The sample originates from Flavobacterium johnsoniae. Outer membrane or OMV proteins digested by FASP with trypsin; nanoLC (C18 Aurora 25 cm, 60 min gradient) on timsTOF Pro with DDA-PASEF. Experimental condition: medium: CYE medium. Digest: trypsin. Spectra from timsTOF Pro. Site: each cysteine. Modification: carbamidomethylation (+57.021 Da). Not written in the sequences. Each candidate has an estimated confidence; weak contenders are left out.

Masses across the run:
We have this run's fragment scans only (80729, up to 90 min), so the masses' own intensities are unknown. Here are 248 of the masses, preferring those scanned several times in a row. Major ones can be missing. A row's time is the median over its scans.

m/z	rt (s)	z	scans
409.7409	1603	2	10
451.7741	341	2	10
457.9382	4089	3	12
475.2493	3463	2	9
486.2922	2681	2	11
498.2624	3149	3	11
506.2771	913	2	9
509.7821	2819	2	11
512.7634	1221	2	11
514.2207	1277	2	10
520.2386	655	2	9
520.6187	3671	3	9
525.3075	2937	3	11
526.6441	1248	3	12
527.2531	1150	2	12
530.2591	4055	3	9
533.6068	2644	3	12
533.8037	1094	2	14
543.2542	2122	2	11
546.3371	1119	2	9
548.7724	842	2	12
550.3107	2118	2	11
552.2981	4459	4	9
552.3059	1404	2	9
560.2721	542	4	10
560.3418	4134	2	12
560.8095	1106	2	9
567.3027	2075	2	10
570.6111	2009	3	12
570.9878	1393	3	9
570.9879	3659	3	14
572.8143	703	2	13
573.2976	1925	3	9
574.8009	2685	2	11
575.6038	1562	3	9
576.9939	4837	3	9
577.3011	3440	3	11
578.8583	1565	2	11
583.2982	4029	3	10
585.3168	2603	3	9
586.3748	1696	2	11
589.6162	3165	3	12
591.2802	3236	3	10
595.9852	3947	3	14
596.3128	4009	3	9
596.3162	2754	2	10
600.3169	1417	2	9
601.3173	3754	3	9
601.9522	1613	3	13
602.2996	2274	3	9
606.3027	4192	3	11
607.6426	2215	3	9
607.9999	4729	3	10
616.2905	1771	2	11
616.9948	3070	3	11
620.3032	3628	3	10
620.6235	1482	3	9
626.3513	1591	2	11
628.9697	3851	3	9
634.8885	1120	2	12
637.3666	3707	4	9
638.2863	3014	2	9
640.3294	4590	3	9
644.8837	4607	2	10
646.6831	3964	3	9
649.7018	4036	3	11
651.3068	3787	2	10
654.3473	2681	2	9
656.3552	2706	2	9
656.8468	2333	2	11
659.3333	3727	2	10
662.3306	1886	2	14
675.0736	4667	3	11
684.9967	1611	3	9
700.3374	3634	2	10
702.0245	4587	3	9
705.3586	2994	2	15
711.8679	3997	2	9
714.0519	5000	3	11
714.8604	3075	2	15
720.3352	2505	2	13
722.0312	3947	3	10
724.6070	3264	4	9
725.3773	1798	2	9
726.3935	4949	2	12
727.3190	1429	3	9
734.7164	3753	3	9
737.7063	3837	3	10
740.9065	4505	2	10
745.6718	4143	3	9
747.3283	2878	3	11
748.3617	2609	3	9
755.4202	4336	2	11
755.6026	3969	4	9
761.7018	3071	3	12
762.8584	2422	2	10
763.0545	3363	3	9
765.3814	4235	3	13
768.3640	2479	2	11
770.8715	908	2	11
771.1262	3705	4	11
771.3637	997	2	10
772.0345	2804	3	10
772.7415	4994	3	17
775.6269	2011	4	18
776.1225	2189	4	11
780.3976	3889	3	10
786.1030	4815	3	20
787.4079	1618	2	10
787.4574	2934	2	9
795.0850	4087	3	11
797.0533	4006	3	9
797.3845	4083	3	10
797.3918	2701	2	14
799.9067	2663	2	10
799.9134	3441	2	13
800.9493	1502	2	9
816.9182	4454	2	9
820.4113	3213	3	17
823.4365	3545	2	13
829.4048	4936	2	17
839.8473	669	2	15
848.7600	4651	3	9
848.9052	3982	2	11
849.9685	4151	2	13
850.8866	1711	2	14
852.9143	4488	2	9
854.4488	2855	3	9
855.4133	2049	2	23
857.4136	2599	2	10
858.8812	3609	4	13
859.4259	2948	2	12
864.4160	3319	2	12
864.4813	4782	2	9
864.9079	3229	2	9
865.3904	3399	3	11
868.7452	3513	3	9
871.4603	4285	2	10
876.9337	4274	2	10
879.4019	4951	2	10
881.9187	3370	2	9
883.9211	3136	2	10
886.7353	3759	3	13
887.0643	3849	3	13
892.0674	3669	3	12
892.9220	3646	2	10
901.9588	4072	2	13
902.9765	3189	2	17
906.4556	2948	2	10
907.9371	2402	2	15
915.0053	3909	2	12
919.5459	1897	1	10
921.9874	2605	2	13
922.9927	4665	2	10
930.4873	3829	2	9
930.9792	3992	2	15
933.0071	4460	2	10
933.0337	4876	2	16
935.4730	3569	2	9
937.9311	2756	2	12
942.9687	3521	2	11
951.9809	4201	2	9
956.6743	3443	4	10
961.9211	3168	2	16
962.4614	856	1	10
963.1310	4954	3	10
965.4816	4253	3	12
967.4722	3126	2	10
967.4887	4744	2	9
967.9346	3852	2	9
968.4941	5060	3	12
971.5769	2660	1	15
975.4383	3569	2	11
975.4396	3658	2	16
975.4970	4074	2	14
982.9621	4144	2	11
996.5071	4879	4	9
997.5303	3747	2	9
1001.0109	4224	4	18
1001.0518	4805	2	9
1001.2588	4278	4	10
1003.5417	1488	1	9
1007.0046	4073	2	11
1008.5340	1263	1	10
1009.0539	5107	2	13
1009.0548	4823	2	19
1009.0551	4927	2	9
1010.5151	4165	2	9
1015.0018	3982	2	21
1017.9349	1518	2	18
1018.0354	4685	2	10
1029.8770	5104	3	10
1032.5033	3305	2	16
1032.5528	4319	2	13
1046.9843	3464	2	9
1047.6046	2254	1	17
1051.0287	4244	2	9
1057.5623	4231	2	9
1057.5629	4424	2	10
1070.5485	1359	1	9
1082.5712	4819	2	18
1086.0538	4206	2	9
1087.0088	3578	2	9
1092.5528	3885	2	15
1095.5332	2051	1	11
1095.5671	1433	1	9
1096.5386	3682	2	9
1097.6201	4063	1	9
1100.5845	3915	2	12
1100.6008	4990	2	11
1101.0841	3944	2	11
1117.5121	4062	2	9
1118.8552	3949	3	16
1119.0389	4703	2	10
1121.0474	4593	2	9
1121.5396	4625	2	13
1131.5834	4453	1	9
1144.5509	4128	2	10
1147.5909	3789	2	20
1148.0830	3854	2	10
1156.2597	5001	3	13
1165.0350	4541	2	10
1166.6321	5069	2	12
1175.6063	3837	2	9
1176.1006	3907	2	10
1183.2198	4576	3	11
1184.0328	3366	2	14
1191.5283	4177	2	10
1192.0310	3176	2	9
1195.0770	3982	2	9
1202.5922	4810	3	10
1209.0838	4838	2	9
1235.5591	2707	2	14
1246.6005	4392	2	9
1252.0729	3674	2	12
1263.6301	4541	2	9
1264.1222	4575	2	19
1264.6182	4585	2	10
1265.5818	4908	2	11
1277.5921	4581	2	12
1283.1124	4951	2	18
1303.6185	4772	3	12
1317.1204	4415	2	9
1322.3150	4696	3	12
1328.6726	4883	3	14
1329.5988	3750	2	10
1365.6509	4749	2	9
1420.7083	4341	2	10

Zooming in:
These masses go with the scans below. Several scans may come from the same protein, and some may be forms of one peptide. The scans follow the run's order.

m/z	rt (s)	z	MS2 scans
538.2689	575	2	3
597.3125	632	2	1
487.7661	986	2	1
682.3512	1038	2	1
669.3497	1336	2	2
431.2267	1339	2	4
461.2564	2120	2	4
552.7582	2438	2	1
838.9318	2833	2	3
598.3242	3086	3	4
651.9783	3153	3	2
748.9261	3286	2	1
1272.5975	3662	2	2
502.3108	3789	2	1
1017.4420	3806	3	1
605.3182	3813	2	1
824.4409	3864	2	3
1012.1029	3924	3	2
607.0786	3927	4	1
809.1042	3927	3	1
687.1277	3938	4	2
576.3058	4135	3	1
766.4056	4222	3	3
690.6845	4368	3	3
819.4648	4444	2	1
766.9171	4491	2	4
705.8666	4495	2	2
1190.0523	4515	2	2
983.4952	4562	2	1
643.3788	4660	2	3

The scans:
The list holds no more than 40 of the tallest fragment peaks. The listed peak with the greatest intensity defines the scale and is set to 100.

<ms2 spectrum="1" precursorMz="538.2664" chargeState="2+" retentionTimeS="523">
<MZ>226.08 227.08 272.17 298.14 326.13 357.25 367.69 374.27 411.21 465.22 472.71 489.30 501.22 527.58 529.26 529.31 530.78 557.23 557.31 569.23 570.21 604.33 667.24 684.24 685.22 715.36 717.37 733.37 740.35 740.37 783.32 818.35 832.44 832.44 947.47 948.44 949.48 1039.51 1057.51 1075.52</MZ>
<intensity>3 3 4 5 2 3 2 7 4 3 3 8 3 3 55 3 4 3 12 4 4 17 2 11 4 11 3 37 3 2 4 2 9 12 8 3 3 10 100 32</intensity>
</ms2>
Peak identities: none made
Putative peptide: no confident match

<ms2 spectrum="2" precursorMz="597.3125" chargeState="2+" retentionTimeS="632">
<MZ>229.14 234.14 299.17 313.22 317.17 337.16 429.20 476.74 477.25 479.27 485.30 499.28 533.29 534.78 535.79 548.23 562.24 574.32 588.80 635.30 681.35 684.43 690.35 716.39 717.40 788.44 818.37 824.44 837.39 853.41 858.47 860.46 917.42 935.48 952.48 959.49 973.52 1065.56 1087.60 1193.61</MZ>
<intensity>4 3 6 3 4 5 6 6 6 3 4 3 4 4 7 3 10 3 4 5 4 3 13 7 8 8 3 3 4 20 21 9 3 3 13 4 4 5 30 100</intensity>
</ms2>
Peak identities: 337.16: y6-NH3 2+ | 476.74: y8 2+ | 533.29: y9 2+ | 562.24: y5 | 588.80: precursor-NH3 2+ | 690.35: y6 | 853.41: y7 | 952.48: y8 | 1065.56: y9 | 1193.61: precursor
Putative peptide: AGIVYKDENGK 0.99

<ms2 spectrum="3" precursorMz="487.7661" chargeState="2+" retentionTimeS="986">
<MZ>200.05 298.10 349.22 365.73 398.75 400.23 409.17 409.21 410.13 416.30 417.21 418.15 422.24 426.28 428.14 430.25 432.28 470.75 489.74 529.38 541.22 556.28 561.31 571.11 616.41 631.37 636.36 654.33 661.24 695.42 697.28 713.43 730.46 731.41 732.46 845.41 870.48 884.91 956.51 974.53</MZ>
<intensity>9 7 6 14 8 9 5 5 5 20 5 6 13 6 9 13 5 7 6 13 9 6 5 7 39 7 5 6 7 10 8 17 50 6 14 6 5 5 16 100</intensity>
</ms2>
Peak identities: 365.73: y6 2+ | 416.30: y3 | 428.14: b4-H2O | 430.25: y7 2+ | 529.38: y4 | 541.22: b5-H2O | 616.41: y5 | 713.43: y6-NH3 | 730.46: y6 | 974.53: precursor
Putative peptide: DENSLLKR 0.99

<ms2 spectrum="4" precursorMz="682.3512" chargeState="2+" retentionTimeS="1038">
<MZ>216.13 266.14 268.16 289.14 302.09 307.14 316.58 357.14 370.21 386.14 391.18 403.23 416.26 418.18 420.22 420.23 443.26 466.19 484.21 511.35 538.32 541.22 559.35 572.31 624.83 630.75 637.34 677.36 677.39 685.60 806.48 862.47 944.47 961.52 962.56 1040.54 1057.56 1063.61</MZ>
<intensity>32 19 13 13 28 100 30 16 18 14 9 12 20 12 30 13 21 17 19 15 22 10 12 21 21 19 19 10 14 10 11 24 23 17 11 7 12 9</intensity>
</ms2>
Peak identities: 302.09: b3 | 307.14: y2 | 403.23: y7 2+ | 420.22: y3 | 484.21: b5-H2O | 541.22: b6-H2O | 624.83: y12 2+ | 677.36: y6 | 862.47: y8 | 944.47: b10 | 1040.54: b11-NH3 | 1057.56: b11
Putative peptide: DGETVGKGTVICK 0.99

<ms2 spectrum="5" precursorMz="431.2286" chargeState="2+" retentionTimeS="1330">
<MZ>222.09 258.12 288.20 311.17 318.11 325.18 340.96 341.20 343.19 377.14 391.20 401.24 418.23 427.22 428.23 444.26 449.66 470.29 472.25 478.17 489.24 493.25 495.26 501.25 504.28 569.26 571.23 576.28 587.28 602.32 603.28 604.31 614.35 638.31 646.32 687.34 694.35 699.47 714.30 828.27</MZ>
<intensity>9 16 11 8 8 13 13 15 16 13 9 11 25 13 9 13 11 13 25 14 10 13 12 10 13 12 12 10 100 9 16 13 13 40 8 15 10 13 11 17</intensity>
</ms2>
Peak identities: none made
Putative peptide: not identified

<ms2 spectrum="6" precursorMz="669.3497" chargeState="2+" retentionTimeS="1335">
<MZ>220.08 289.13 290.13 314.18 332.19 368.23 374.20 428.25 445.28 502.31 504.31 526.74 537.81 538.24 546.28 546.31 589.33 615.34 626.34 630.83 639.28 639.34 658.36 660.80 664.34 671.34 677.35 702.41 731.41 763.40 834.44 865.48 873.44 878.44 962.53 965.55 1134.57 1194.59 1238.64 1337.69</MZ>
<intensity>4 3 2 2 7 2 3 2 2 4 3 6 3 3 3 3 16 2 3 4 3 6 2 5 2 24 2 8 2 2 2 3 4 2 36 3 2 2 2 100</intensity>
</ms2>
Peak identities: 220.08: a2 | 314.18: y3-H2O | 332.19: y3 | 428.25: y4-NH3 | 445.28: y4 | 502.31: y5 | 589.33: y6 | 702.41: y7 | 865.48: y8 | 962.53: y9 | 1134.57: b10 | 1337.69: precursor
Putative peptide: SCKPYISGIQGK 0.99

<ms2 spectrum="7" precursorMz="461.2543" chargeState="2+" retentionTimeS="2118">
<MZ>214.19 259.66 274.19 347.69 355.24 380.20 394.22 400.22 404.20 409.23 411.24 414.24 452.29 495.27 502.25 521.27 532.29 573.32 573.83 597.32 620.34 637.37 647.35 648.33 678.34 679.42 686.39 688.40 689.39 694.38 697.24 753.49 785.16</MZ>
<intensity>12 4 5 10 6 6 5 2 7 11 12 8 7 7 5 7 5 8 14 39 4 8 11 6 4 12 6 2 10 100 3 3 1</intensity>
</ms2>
Peak identities: 274.19: y2 | 347.69: y5 2+ | 394.22: y3-NH3 | 411.24: y3 | 597.32: y4 | 648.33: b5 | 694.38: y5
Putative peptide: NLPWHVR 0.99

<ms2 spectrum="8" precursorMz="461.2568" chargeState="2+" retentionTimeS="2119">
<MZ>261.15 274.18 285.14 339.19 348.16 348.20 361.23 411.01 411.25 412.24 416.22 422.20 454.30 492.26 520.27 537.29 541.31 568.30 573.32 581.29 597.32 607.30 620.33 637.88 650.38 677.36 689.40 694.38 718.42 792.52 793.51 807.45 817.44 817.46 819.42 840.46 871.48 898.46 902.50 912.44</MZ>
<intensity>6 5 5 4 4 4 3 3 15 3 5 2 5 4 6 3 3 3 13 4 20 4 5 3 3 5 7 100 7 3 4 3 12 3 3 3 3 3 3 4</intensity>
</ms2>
The same precursor as scan 7 and at about the same time. Recurring here: that scan's y2, y3, y4 and y5.
Peak identities: 274.18: y2 | 339.19: y5-NH3 2+ | 411.25: y3 | 597.32: y4 | 677.36: y5-NH3 | 694.38: y5 | 807.45: y6
Putative peptide: NLPWHVR 0.99

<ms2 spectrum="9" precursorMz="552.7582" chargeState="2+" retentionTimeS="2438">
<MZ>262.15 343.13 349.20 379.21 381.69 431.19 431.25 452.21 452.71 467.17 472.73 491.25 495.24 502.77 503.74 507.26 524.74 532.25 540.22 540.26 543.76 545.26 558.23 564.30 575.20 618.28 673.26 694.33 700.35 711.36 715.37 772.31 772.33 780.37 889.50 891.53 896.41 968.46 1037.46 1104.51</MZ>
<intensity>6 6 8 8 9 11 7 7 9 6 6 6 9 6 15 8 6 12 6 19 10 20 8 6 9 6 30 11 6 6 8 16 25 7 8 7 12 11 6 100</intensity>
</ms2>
Peak identities: 540.22: b5-H2O | 543.76: precursor-H2O 2+ | 558.23: b5 | 673.26: b6 | 772.33: b7 | 896.41: y7 | 1104.51: precursor
Putative peptide: HADSFDVWK 0.99

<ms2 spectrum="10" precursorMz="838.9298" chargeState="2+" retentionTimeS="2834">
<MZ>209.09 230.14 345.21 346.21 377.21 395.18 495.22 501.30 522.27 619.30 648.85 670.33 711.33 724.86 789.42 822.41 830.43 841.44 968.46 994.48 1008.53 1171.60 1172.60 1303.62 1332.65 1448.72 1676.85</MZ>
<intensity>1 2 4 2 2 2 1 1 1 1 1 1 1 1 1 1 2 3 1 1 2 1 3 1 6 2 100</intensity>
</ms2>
Peak identities: 230.14: b2 | 345.21: y3 | 377.21: b3 | 501.30: y5 | 822.41: b7-NH3 | 1008.53: y10 | 1171.60: y11 | 1332.65: b12
Putative peptide: TKFEYGIYSSGVPTK 0.90

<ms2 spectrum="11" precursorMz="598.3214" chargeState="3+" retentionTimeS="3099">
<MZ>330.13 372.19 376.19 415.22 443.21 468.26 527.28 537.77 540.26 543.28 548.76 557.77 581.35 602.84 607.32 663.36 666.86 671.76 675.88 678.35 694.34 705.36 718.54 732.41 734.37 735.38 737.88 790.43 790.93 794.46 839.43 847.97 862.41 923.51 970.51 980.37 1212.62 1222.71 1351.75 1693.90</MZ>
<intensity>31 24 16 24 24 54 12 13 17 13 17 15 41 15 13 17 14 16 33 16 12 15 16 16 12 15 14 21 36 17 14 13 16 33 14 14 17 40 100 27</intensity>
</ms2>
Peak identities: 330.13: b3 | 372.19: KEN internal | 415.22: a4 | 443.21: b4 | 468.26: y4 | 548.76: b10-NH3 2+ | 581.35: y5 | 602.84: y11-NH3 2+ | 663.36: b12 2+ | 666.86: y12-H2O 2+ | 675.88: y12 2+ | 732.41: y13 2+ | 794.46: y7 | 923.51: y8 | 1212.62: b11 | 1693.90: y15
Putative peptide: VDDLEGLKENVIVGHR 0.90

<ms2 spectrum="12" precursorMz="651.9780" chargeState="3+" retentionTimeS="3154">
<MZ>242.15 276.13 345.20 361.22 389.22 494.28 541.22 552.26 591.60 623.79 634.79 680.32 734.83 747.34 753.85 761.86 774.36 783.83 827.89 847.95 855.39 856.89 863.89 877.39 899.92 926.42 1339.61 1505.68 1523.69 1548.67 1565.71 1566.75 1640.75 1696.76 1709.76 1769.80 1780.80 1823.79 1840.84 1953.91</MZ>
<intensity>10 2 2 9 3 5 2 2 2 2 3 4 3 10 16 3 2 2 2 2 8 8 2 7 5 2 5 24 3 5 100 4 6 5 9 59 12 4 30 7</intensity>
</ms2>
Peak identities: none made
Putative peptide: no reliable match

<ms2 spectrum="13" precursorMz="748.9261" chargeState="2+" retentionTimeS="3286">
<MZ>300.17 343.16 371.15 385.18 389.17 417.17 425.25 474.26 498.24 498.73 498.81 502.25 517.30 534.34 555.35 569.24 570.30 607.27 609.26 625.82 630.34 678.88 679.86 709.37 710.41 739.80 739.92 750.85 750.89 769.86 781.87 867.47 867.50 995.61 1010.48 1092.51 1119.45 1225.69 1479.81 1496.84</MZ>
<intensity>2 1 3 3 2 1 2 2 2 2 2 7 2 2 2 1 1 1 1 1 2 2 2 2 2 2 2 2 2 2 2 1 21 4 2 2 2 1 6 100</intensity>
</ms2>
Peak identities: 371.15: b4-H2O | 389.17: b4 | 425.25: y8-H2O 2+ | 474.26: a5 | 502.25: b5 | 630.34: b6 | 739.92: precursor-H2O 2+ | 867.50: y8 | 995.61: y9 | 1225.69: b12 | 1496.84: precursor
Putative peptide: DSSVLKPGQIISPR 0.70

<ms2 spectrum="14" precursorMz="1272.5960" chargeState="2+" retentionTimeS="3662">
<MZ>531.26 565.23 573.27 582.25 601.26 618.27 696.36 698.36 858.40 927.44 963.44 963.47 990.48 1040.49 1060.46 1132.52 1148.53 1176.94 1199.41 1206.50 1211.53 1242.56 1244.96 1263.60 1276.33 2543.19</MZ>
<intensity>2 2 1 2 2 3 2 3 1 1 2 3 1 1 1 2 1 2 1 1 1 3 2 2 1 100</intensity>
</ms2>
Peak identities: none made
Putative peptide: unidentified

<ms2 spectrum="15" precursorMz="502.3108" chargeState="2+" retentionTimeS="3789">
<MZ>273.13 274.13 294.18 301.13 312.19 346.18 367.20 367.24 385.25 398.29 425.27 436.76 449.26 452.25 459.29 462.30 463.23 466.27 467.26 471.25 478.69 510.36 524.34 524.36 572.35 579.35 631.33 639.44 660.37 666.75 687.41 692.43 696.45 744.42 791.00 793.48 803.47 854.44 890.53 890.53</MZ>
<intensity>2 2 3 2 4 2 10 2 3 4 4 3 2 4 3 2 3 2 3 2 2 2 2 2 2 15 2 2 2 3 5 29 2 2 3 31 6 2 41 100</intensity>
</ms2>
Peak identities: 294.18: b3-H2O | 312.19: b3 | 367.20: y3 | 425.27: b4 | 436.76: y8-H2O 2+ | 466.27: y4 | 524.34: PTLLV internal | 579.35: y5 | 692.43: y6 | 793.48: y7 | 890.53: y8
Putative peptide: IPTLLVYGK 0.99

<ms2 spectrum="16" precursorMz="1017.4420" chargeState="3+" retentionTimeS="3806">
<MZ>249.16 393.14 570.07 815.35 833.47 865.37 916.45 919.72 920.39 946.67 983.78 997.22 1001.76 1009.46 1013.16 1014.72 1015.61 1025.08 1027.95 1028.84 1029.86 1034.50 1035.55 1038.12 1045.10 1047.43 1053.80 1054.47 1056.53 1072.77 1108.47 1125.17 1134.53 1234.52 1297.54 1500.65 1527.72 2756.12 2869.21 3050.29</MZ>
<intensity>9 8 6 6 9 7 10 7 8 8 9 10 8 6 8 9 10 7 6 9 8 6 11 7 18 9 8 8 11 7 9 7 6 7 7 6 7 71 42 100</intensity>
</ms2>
Peak identities: 1108.47: y18 2+ | 1500.65: b13 | 2756.12: b23 | 2869.21: b24 | 3050.29: precursor
Putative peptide: EYDNTIVGSKDDYNEMM[+15.9949]ANKEEYIY 0.30; else EYDNTIVGSKDDYNEM[+15.9949]MANKEEYIY 0.30
The doubt is over which residue is modified.

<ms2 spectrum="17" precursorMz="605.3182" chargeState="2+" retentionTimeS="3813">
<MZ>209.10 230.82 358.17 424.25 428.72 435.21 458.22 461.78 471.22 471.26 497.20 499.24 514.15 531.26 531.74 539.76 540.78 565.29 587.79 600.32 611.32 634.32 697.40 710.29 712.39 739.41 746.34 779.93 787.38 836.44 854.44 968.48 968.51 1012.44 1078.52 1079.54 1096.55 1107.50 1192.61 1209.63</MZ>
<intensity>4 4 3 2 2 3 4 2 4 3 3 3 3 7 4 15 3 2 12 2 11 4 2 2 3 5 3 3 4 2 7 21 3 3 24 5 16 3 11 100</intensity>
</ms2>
Peak identities: 358.17: NDK internal | 458.22: b8-NH3 2+ | 471.22: b4 | 471.26: NDKL internal | 539.76: y9-H2O 2+ | 611.32: y5 | 712.39: b6 | 739.41: y6 | 836.44: y7-H2O | 854.44: y7 | 968.48: y8 | 1078.52: y9-H2O | 1079.54: y9-NH3 | 1096.55: y9 | 1209.63: precursor
Putative peptide: LQNDKLYGMK 0.99

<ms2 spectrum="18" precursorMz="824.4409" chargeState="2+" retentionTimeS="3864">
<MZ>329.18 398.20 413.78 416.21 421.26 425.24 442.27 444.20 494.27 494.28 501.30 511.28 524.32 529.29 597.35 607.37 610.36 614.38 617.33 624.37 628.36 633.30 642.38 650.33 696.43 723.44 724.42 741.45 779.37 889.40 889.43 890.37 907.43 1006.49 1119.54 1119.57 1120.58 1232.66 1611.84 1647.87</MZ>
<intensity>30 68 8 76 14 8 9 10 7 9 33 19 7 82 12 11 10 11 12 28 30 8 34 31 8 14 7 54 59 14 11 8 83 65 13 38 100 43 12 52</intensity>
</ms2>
Peak identities: 329.18: SQI internal | 398.20: b4-H2O | 416.21: b4 | 421.26: y3 | 501.30: a5 | 511.28: b5-H2O | 529.29: b5 | 624.37: b6-H2O | 633.30: y5-NH3 | 642.38: b6 | 650.33: y5 | 723.44: b7-H2O | 724.42: b7-NH3 | 741.45: b7 | 779.37: y6 | 889.43: y7-H2O | 907.43: y7 | 1006.49: y8 | 1119.57: y9 | 1232.66: y10 | 1647.87: precursor
Putative peptide: LSSQILVQENDFVR 0.99

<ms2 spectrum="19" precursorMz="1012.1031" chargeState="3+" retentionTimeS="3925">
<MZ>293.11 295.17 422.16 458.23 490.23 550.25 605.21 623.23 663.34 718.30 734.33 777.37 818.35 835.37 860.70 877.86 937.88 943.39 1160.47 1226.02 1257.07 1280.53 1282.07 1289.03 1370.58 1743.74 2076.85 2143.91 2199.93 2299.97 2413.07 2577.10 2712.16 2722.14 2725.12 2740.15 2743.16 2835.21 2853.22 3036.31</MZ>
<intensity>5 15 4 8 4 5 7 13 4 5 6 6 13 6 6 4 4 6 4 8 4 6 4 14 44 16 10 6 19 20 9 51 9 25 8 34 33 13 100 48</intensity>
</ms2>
Peak identities: 295.17: y2 | 422.16: EEY internal | 458.23: y3 | 550.25: KEEY internal | 623.23: b5 | 718.30: b6-H2O | 818.35: b7-NH3 | 835.37: b7 | 937.88: b16 2+ | 1257.07: y21 2+ | 1280.53: b22-NH3 2+ | 1289.03: b22 2+ | 1370.58: b23 2+ | 1743.74: b15 | 2076.85: b18 | 2199.93: y18 | 2577.10: b22 | 2712.16: a23 | 2722.14: b23-H2O | 2740.15: b23 | 2835.21: b24-H2O | 2853.22: b24
Putative peptide: EYDNTIVGSKDDYNEMMANKEEYIY 0.90

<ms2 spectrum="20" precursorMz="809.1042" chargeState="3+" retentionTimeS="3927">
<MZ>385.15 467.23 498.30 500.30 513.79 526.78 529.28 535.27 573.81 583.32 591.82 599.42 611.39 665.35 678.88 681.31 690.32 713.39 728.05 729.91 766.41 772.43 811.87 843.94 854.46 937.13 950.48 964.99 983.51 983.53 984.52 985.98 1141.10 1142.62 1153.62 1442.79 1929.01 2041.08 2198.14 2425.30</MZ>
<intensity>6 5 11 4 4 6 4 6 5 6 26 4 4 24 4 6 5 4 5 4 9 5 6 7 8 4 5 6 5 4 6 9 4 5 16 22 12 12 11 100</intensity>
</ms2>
Peak identities: 498.30: y4 | 526.78: b10-NH3 2+ | 535.27: b10 2+ | 591.82: b11 2+ | 611.39: y5 | 665.35: b12 2+ | 678.88: y11 2+ | 713.39: b13-NH3 2+ | 766.41: y20 3+ | 843.94: b15 2+ | 854.46: y7 | 950.48: b9-H2O | 983.51: y8 | 985.98: y17 2+ | 1442.79: b13 | 2041.08: b18 | 2198.14: y19 | 2425.30: precursor
Putative peptide: KVKVEDPGDTLFLEDQLIHTK 0.99

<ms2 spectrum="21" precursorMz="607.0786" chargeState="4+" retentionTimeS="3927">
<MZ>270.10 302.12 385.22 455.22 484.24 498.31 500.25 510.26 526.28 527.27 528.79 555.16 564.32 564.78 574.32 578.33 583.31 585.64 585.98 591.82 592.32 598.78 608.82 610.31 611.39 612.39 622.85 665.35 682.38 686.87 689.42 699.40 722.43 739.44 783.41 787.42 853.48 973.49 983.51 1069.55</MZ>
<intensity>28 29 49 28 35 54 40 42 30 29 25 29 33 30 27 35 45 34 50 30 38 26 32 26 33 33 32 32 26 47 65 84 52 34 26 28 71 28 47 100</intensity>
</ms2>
The same neutral mass as scan 20, in a different charge state and at about the same time. The peaks in common include that scan's b11 2+, b12 2+, y4, y5 and y8.
Peak identities: 385.22: y3 | 484.24: PGDTL internal | 498.31: y4 | 526.28: b10-H2O 2+ | 583.31: b11-NH3 2+ | 591.82: b11 2+ | 592.32: b11 2+ isotope | 611.39: y5 | 665.35: b12 2+ | 682.38: b6-NH3 | 699.40: b6 | 722.43: y6-NH3 | 739.44: y6 | 853.48: b8 | 983.51: y8 | 1069.55: b10
Putative peptide: KVKVEDPGDTLFLEDQLIHTK 0.99

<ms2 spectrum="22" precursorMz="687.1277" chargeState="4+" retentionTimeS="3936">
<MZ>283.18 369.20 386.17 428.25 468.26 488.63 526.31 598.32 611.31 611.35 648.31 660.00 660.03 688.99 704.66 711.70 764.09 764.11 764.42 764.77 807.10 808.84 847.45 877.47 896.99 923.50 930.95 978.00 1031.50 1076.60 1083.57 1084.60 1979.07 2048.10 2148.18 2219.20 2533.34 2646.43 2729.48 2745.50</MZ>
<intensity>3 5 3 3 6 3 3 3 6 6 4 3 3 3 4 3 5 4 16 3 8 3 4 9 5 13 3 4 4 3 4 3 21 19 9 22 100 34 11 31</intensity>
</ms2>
Relative to scan 11, the neutral mass is about 952.54 Da heavier. Shared peaks include that scan's y4 and y8. Moved by the same mass: that scan's y15 to 2646.43 (y25 here).
Peak identities: 369.20: y3 | 386.17: NEAA internal | 428.25: EGLK internal | 468.26: y4 | 526.31: y9 2+ | 598.32: b6 | 611.35: y11 2+ | 660.03: y18 3+ | 764.09: y22 3+ | 807.10: y23 3+ | 847.45: y15 2+ | 896.99: y16 2+ | 923.50: y8 | 2048.10: b20-H2O | 2148.18: y20 | 2219.20: y21 | 2533.34: y24 | 2646.43: y25 | 2745.50: precursor
Putative peptide: VLNEAAVAGKVDDLEGLKENVIVGHR 0.99

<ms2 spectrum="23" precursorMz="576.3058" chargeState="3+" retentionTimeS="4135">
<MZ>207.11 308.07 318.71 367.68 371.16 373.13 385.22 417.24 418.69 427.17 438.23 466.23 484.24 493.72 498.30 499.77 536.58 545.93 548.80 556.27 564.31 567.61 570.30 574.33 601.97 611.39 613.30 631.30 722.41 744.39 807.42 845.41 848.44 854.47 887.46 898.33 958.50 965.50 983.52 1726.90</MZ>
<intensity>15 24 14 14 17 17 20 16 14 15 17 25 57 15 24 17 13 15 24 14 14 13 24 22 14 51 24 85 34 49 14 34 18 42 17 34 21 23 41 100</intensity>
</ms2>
Compared with scan 21, this peptide measures about 698.39 Da lighter. The peaks in common include scan 21's y3, y4, y5 and y8. Shifted by that mass: that scan's b10 to 371.16 (b4 here).
Peak identities: 371.16: b4 | 373.13: EDQ internal | 385.22: y3 | 466.23: b5-H2O | 484.24: b5 | 498.30: y4 | 548.80: y9 2+ | 570.30: precursor-H2O 3+ | 611.39: y5 | 613.30: b6-H2O | 631.30: b6 | 722.41: y6-NH3 | 744.39: b7 | 854.47: y7 | 965.50: y8-H2O | 983.52: y8 | 1726.90: precursor
Putative peptide: PGDTLFLEDQLIHTK 0.99

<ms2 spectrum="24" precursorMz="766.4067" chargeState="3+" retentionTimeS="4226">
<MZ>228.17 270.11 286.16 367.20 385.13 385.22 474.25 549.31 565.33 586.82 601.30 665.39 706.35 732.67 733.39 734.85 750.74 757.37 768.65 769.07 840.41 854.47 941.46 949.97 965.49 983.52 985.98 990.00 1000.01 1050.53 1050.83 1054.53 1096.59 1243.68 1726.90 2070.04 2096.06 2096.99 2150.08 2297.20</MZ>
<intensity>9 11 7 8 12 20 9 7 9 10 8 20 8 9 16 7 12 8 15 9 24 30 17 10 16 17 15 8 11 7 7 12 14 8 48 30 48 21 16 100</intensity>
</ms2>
Relative to scan 21, this peptide measures about 128.09 Da lighter. Recurring here: scan 21's y3 and y8. Moved by the same mass, divided by the ion's charge: scan 21's b10 to 941.46 (b9 here), b12 2+ to 601.30 (b11 2+ here).
Peak identities: 228.17: b2 | 270.11: DPG internal | 286.16: b5 2+ | 367.20: y3-H2O | 385.22: y3 | 601.30: b11 2+ | 733.39: y19 3+ | 840.41: b8 | 854.47: y7 | 941.46: b9 | 965.49: y8-H2O | 983.52: y8 | 985.98: y17 2+ | 1054.53: b10 | 1096.59: y9 | 1243.68: y10 | 1726.90: y15 | 2070.04: y18 | 2297.20: precursor
Putative peptide: VKVEDPGDTLFLEDQLIHTK 0.99

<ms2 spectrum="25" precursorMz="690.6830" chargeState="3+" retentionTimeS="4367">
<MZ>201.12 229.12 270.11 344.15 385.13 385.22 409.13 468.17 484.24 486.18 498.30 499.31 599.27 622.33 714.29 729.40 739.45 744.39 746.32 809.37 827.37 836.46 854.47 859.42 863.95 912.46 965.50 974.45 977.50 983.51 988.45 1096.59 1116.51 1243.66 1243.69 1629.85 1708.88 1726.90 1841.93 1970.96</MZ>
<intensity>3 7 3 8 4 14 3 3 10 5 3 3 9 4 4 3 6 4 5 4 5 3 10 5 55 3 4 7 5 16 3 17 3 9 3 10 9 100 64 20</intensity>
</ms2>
Against scan 24, the neutral mass is about 227.17 Da lighter. The peaks in common include scan 24's y3, y7, y8, y9, y10 and y15. Shifted by that mass: scan 24's b9 to 714.29 (b7 here), b10 to 827.37 (b8 here).
Peak identities: 201.12: a2 | 229.12: b2 | 270.11: DPG internal | 344.15: b3 | 385.22: y3 | 484.24: PGDTL internal | 498.30: y4 | 622.33: y10 2+ | 714.29: b7 | 729.40: y12 2+ | 739.45: y6 | 809.37: b8-H2O | 827.37: b8 | 836.46: y7-H2O | 854.47: y7 | 863.95: y15 2+ | 912.46: y16-H2O 2+ | 965.50: y8-H2O | 974.45: b9 | 983.51: y8 | 1096.59: y9 | 1243.66: y10 | 1629.85: y14 | 1708.88: y15-H2O | 1726.90: y15 | 1841.93: y16 | 1970.96: y17
Putative peptide: VEDPGDTLFLEDQLIHTK 0.99

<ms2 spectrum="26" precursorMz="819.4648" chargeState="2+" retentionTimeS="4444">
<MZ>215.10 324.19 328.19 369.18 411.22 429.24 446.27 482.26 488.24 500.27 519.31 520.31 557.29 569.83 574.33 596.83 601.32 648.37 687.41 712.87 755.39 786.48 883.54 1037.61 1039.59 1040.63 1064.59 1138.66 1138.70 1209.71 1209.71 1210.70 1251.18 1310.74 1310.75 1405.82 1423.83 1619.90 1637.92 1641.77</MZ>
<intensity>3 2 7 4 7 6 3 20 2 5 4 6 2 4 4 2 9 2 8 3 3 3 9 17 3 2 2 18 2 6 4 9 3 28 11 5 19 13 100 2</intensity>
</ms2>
Peak identities: 215.10: b2 | 328.19: b3 | 411.22: b4-H2O | 429.24: b4 | 446.27: y4 | 482.26: b5-H2O | 500.27: b5 | 519.31: y10 2+ | 569.83: y11 2+ | 574.33: y5 | 596.83: y12-NH3 2+ | 601.32: b6 | 687.41: y6 | 755.39: b8 | 786.48: y7 | 883.54: y8 | 1037.61: y10 | 1064.59: b11 | 1138.66: y11 | 1209.71: y12 | 1310.74: y13 | 1405.82: y14-H2O | 1423.83: y14 | 1637.92: precursor
Putative peptide: DVITATAT[-18.0106]PVLQGITR 0.90

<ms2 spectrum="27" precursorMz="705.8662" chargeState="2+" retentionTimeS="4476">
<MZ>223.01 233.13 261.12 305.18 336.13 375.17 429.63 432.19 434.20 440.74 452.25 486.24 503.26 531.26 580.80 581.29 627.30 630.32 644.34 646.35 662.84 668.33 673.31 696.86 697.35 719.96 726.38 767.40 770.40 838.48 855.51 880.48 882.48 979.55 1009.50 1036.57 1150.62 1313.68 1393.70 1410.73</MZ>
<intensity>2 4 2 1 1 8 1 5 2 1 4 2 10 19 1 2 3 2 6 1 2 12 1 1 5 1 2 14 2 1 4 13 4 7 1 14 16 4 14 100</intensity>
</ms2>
Peak identities: 233.13: a2 | 261.12: b2 | 305.18: y3 | 375.17: b3 | 432.19: b4 | 440.74: y8 2+ | 452.25: y4 | 503.26: a5 | 531.26: b5 | 581.29: y5 | 644.34: b6 | 668.33: y6 | 696.86: precursor-H2O 2+ | 697.35: precursor-NH3 2+ | 726.38: b7-NH3 | 767.40: y7 | 880.48: y8 | 979.55: y9 | 1036.57: y10 | 1150.62: y11 | 1313.68: y12 | 1410.73: precursor
Putative peptide: PYNGVIVSEFTGK 0.99

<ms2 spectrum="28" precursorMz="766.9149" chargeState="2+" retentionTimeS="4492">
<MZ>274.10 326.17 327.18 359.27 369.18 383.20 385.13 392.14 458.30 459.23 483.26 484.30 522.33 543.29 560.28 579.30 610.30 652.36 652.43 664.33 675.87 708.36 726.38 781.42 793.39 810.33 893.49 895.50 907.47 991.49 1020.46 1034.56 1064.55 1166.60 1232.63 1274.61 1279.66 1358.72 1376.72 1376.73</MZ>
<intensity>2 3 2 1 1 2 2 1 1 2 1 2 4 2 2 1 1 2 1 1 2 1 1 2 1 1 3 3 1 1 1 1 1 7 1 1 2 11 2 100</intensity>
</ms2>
Peak identities: 274.10: DGT internal | 326.17: PLD internal | 359.27: y3 | 522.33: y4 | 893.49: y7 | 1166.60: y10 | 1279.66: y11 | 1358.72: y12-H2O | 1376.73: y12
Putative peptide: GVPLDGTLEEYVLK 0.90

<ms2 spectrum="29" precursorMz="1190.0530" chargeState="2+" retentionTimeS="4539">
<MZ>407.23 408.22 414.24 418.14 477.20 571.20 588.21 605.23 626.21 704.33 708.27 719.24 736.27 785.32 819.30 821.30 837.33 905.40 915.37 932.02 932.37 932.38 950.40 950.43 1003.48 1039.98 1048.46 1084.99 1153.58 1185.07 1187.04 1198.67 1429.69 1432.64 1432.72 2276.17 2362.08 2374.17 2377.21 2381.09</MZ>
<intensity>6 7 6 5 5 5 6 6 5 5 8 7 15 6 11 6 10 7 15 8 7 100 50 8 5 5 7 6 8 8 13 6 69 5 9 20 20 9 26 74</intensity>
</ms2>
Peak identities: 407.23: y3 | 708.27: a6 | 719.24: b6-NH3 | 736.27: b6 | 819.30: b7-H2O | 837.33: b7 | 932.38: b8-H2O | 950.40: b8 | 1429.69: y12
Putative peptide: MDNNNFTIPGVDINYTYYPK 0.60

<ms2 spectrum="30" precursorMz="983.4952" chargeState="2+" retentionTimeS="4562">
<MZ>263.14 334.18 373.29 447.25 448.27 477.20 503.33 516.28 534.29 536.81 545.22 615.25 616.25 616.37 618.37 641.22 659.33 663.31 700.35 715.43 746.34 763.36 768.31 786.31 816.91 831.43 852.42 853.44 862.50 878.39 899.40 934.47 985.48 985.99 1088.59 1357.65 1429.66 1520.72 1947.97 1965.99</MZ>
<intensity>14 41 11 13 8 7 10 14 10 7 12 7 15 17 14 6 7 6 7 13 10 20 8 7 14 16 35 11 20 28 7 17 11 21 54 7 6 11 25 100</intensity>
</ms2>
Peak identities: 263.14: b2 | 334.18: b3 | 373.29: y3 | 447.25: b4 | 516.28: b5-H2O | 534.29: b5 | 616.37: y5 | 659.33: y11 2+ | 715.43: y6 | 746.34: b7-NH3 | 763.36: b7 | 816.91: y14 2+ | 852.42: y15 2+ | 862.50: y7 | 878.39: b8 | 1088.59: y9
Putative peptide: VYALSDNDPEFVNEILK 0.99

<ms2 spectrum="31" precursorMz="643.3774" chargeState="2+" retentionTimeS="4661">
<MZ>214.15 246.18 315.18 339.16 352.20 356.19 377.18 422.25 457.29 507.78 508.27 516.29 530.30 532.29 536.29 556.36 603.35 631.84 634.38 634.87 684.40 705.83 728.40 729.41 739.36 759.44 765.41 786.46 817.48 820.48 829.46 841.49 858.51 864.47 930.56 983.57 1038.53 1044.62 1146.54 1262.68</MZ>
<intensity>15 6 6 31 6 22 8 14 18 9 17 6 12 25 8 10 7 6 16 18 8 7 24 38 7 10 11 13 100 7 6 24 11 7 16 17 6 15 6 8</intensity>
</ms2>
Peak identities: 246.18: y2 | 339.16: b3-NH3 | 352.20: y6-NH3 2+ | 356.19: b3 | 508.27: y4 | 603.35: y5-H2O | 634.38: precursor-H2O 2+ | 634.87: precursor-NH3 2+ | 817.48: y7 | 930.56: y8 | 1044.62: y9
Putative peptide: QINIPVIFDVK 0.99

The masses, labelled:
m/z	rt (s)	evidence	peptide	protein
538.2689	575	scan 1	unassigned	-
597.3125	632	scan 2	AGIVYKDENGK	DUF4421 domain-containing protein (A5FHX0)
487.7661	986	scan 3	DENSLLKR	rpoC
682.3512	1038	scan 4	DGETVGKGTVICK	rpoC
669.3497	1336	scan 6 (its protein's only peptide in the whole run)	SCKPYISGIQGK	Phospholipid/glycerol acyltransferase domain-containing protein (A0A1M5HHW2) (rests on one peptide)
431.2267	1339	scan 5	unassigned	-
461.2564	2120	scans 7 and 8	NLPWHVR	DUF4421 domain-containing protein (A5FHX0)
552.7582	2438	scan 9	HADSFDVWK	SnoaL-like domain-containing protein (A5FG52)
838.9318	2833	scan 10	TKFEYGIYSSGVPTK	histidine kinase (A5FE88)
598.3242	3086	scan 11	VDDLEGLKENVIVGHR	rpoC
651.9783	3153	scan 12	unassigned	-
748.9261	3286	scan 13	DSSVLKPGQIISPR (uncertain)	rpoC, if the peptide is right
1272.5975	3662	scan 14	unassigned	-
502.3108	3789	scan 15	IPTLLVYGK	rpoC
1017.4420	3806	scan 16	EYDNTIVGSKDDYNEMM[+15.9949]ANKEEYIY (only a guess)	rpoC, if the peptide is right
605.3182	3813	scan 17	LQNDKLYGMK	rpoC
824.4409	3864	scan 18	LSSQILVQENDFVR	rpoC
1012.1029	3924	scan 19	EYDNTIVGSKDDYNEMMANKEEYIY	rpoC
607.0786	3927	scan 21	KVKVEDPGDTLFLEDQLIHTK	rpoC
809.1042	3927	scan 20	KVKVEDPGDTLFLEDQLIHTK	rpoC
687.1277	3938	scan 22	VLNEAAVAGKVDDLEGLKENVIVGHR	rpoC
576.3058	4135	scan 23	PGDTLFLEDQLIHTK	rpoC
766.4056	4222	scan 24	VKVEDPGDTLFLEDQLIHTK	rpoC
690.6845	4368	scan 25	VEDPGDTLFLEDQLIHTK	rpoC
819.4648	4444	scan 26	DVITATAT[-18.0106]PVLQGITR	rpoC
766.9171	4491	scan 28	GVPLDGTLEEYVLK	Lipoprotein (A5FDR6)
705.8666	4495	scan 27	PYNGVIVSEFTGK	rpoC
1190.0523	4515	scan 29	MDNNNFTIPGVDINYTYYPK (uncertain)	DUF4421 domain-containing protein (A5FHX0), if the peptide is right
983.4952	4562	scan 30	VYALSDNDPEFVNEILK	Histidine kinase (A0A1J7CD92)
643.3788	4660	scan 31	QINIPVIFDVK	ribonucleoside-diphosphate reductase (A5FCJ5)

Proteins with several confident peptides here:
- Scans 2, 7 and 8: 2 peptides of DUF4421 domain-containing protein (Fjoh_2169, A5FHX0). These scans cover residues 99-105 and 193-203 of its 409 residues. Scan 29 may belong here too.
- Scans 3, 4, 11, 15, 17, 18, 19, 20, 21, 22, 23, 24, 25, 26 and 27: 14 peptides of DNA-directed RNA polymerase subunit beta' (rpoC, A5FIJ4). These scans cover residues 1027-1039, 1042-1054, 1090-1098, 1198-1211, 1269-1289, 1293-1302, 1326-1333, 1343-1358, 1378-1403 and 1412-1436 of its 1436 residues. Scans 13 and 16 may belong here too.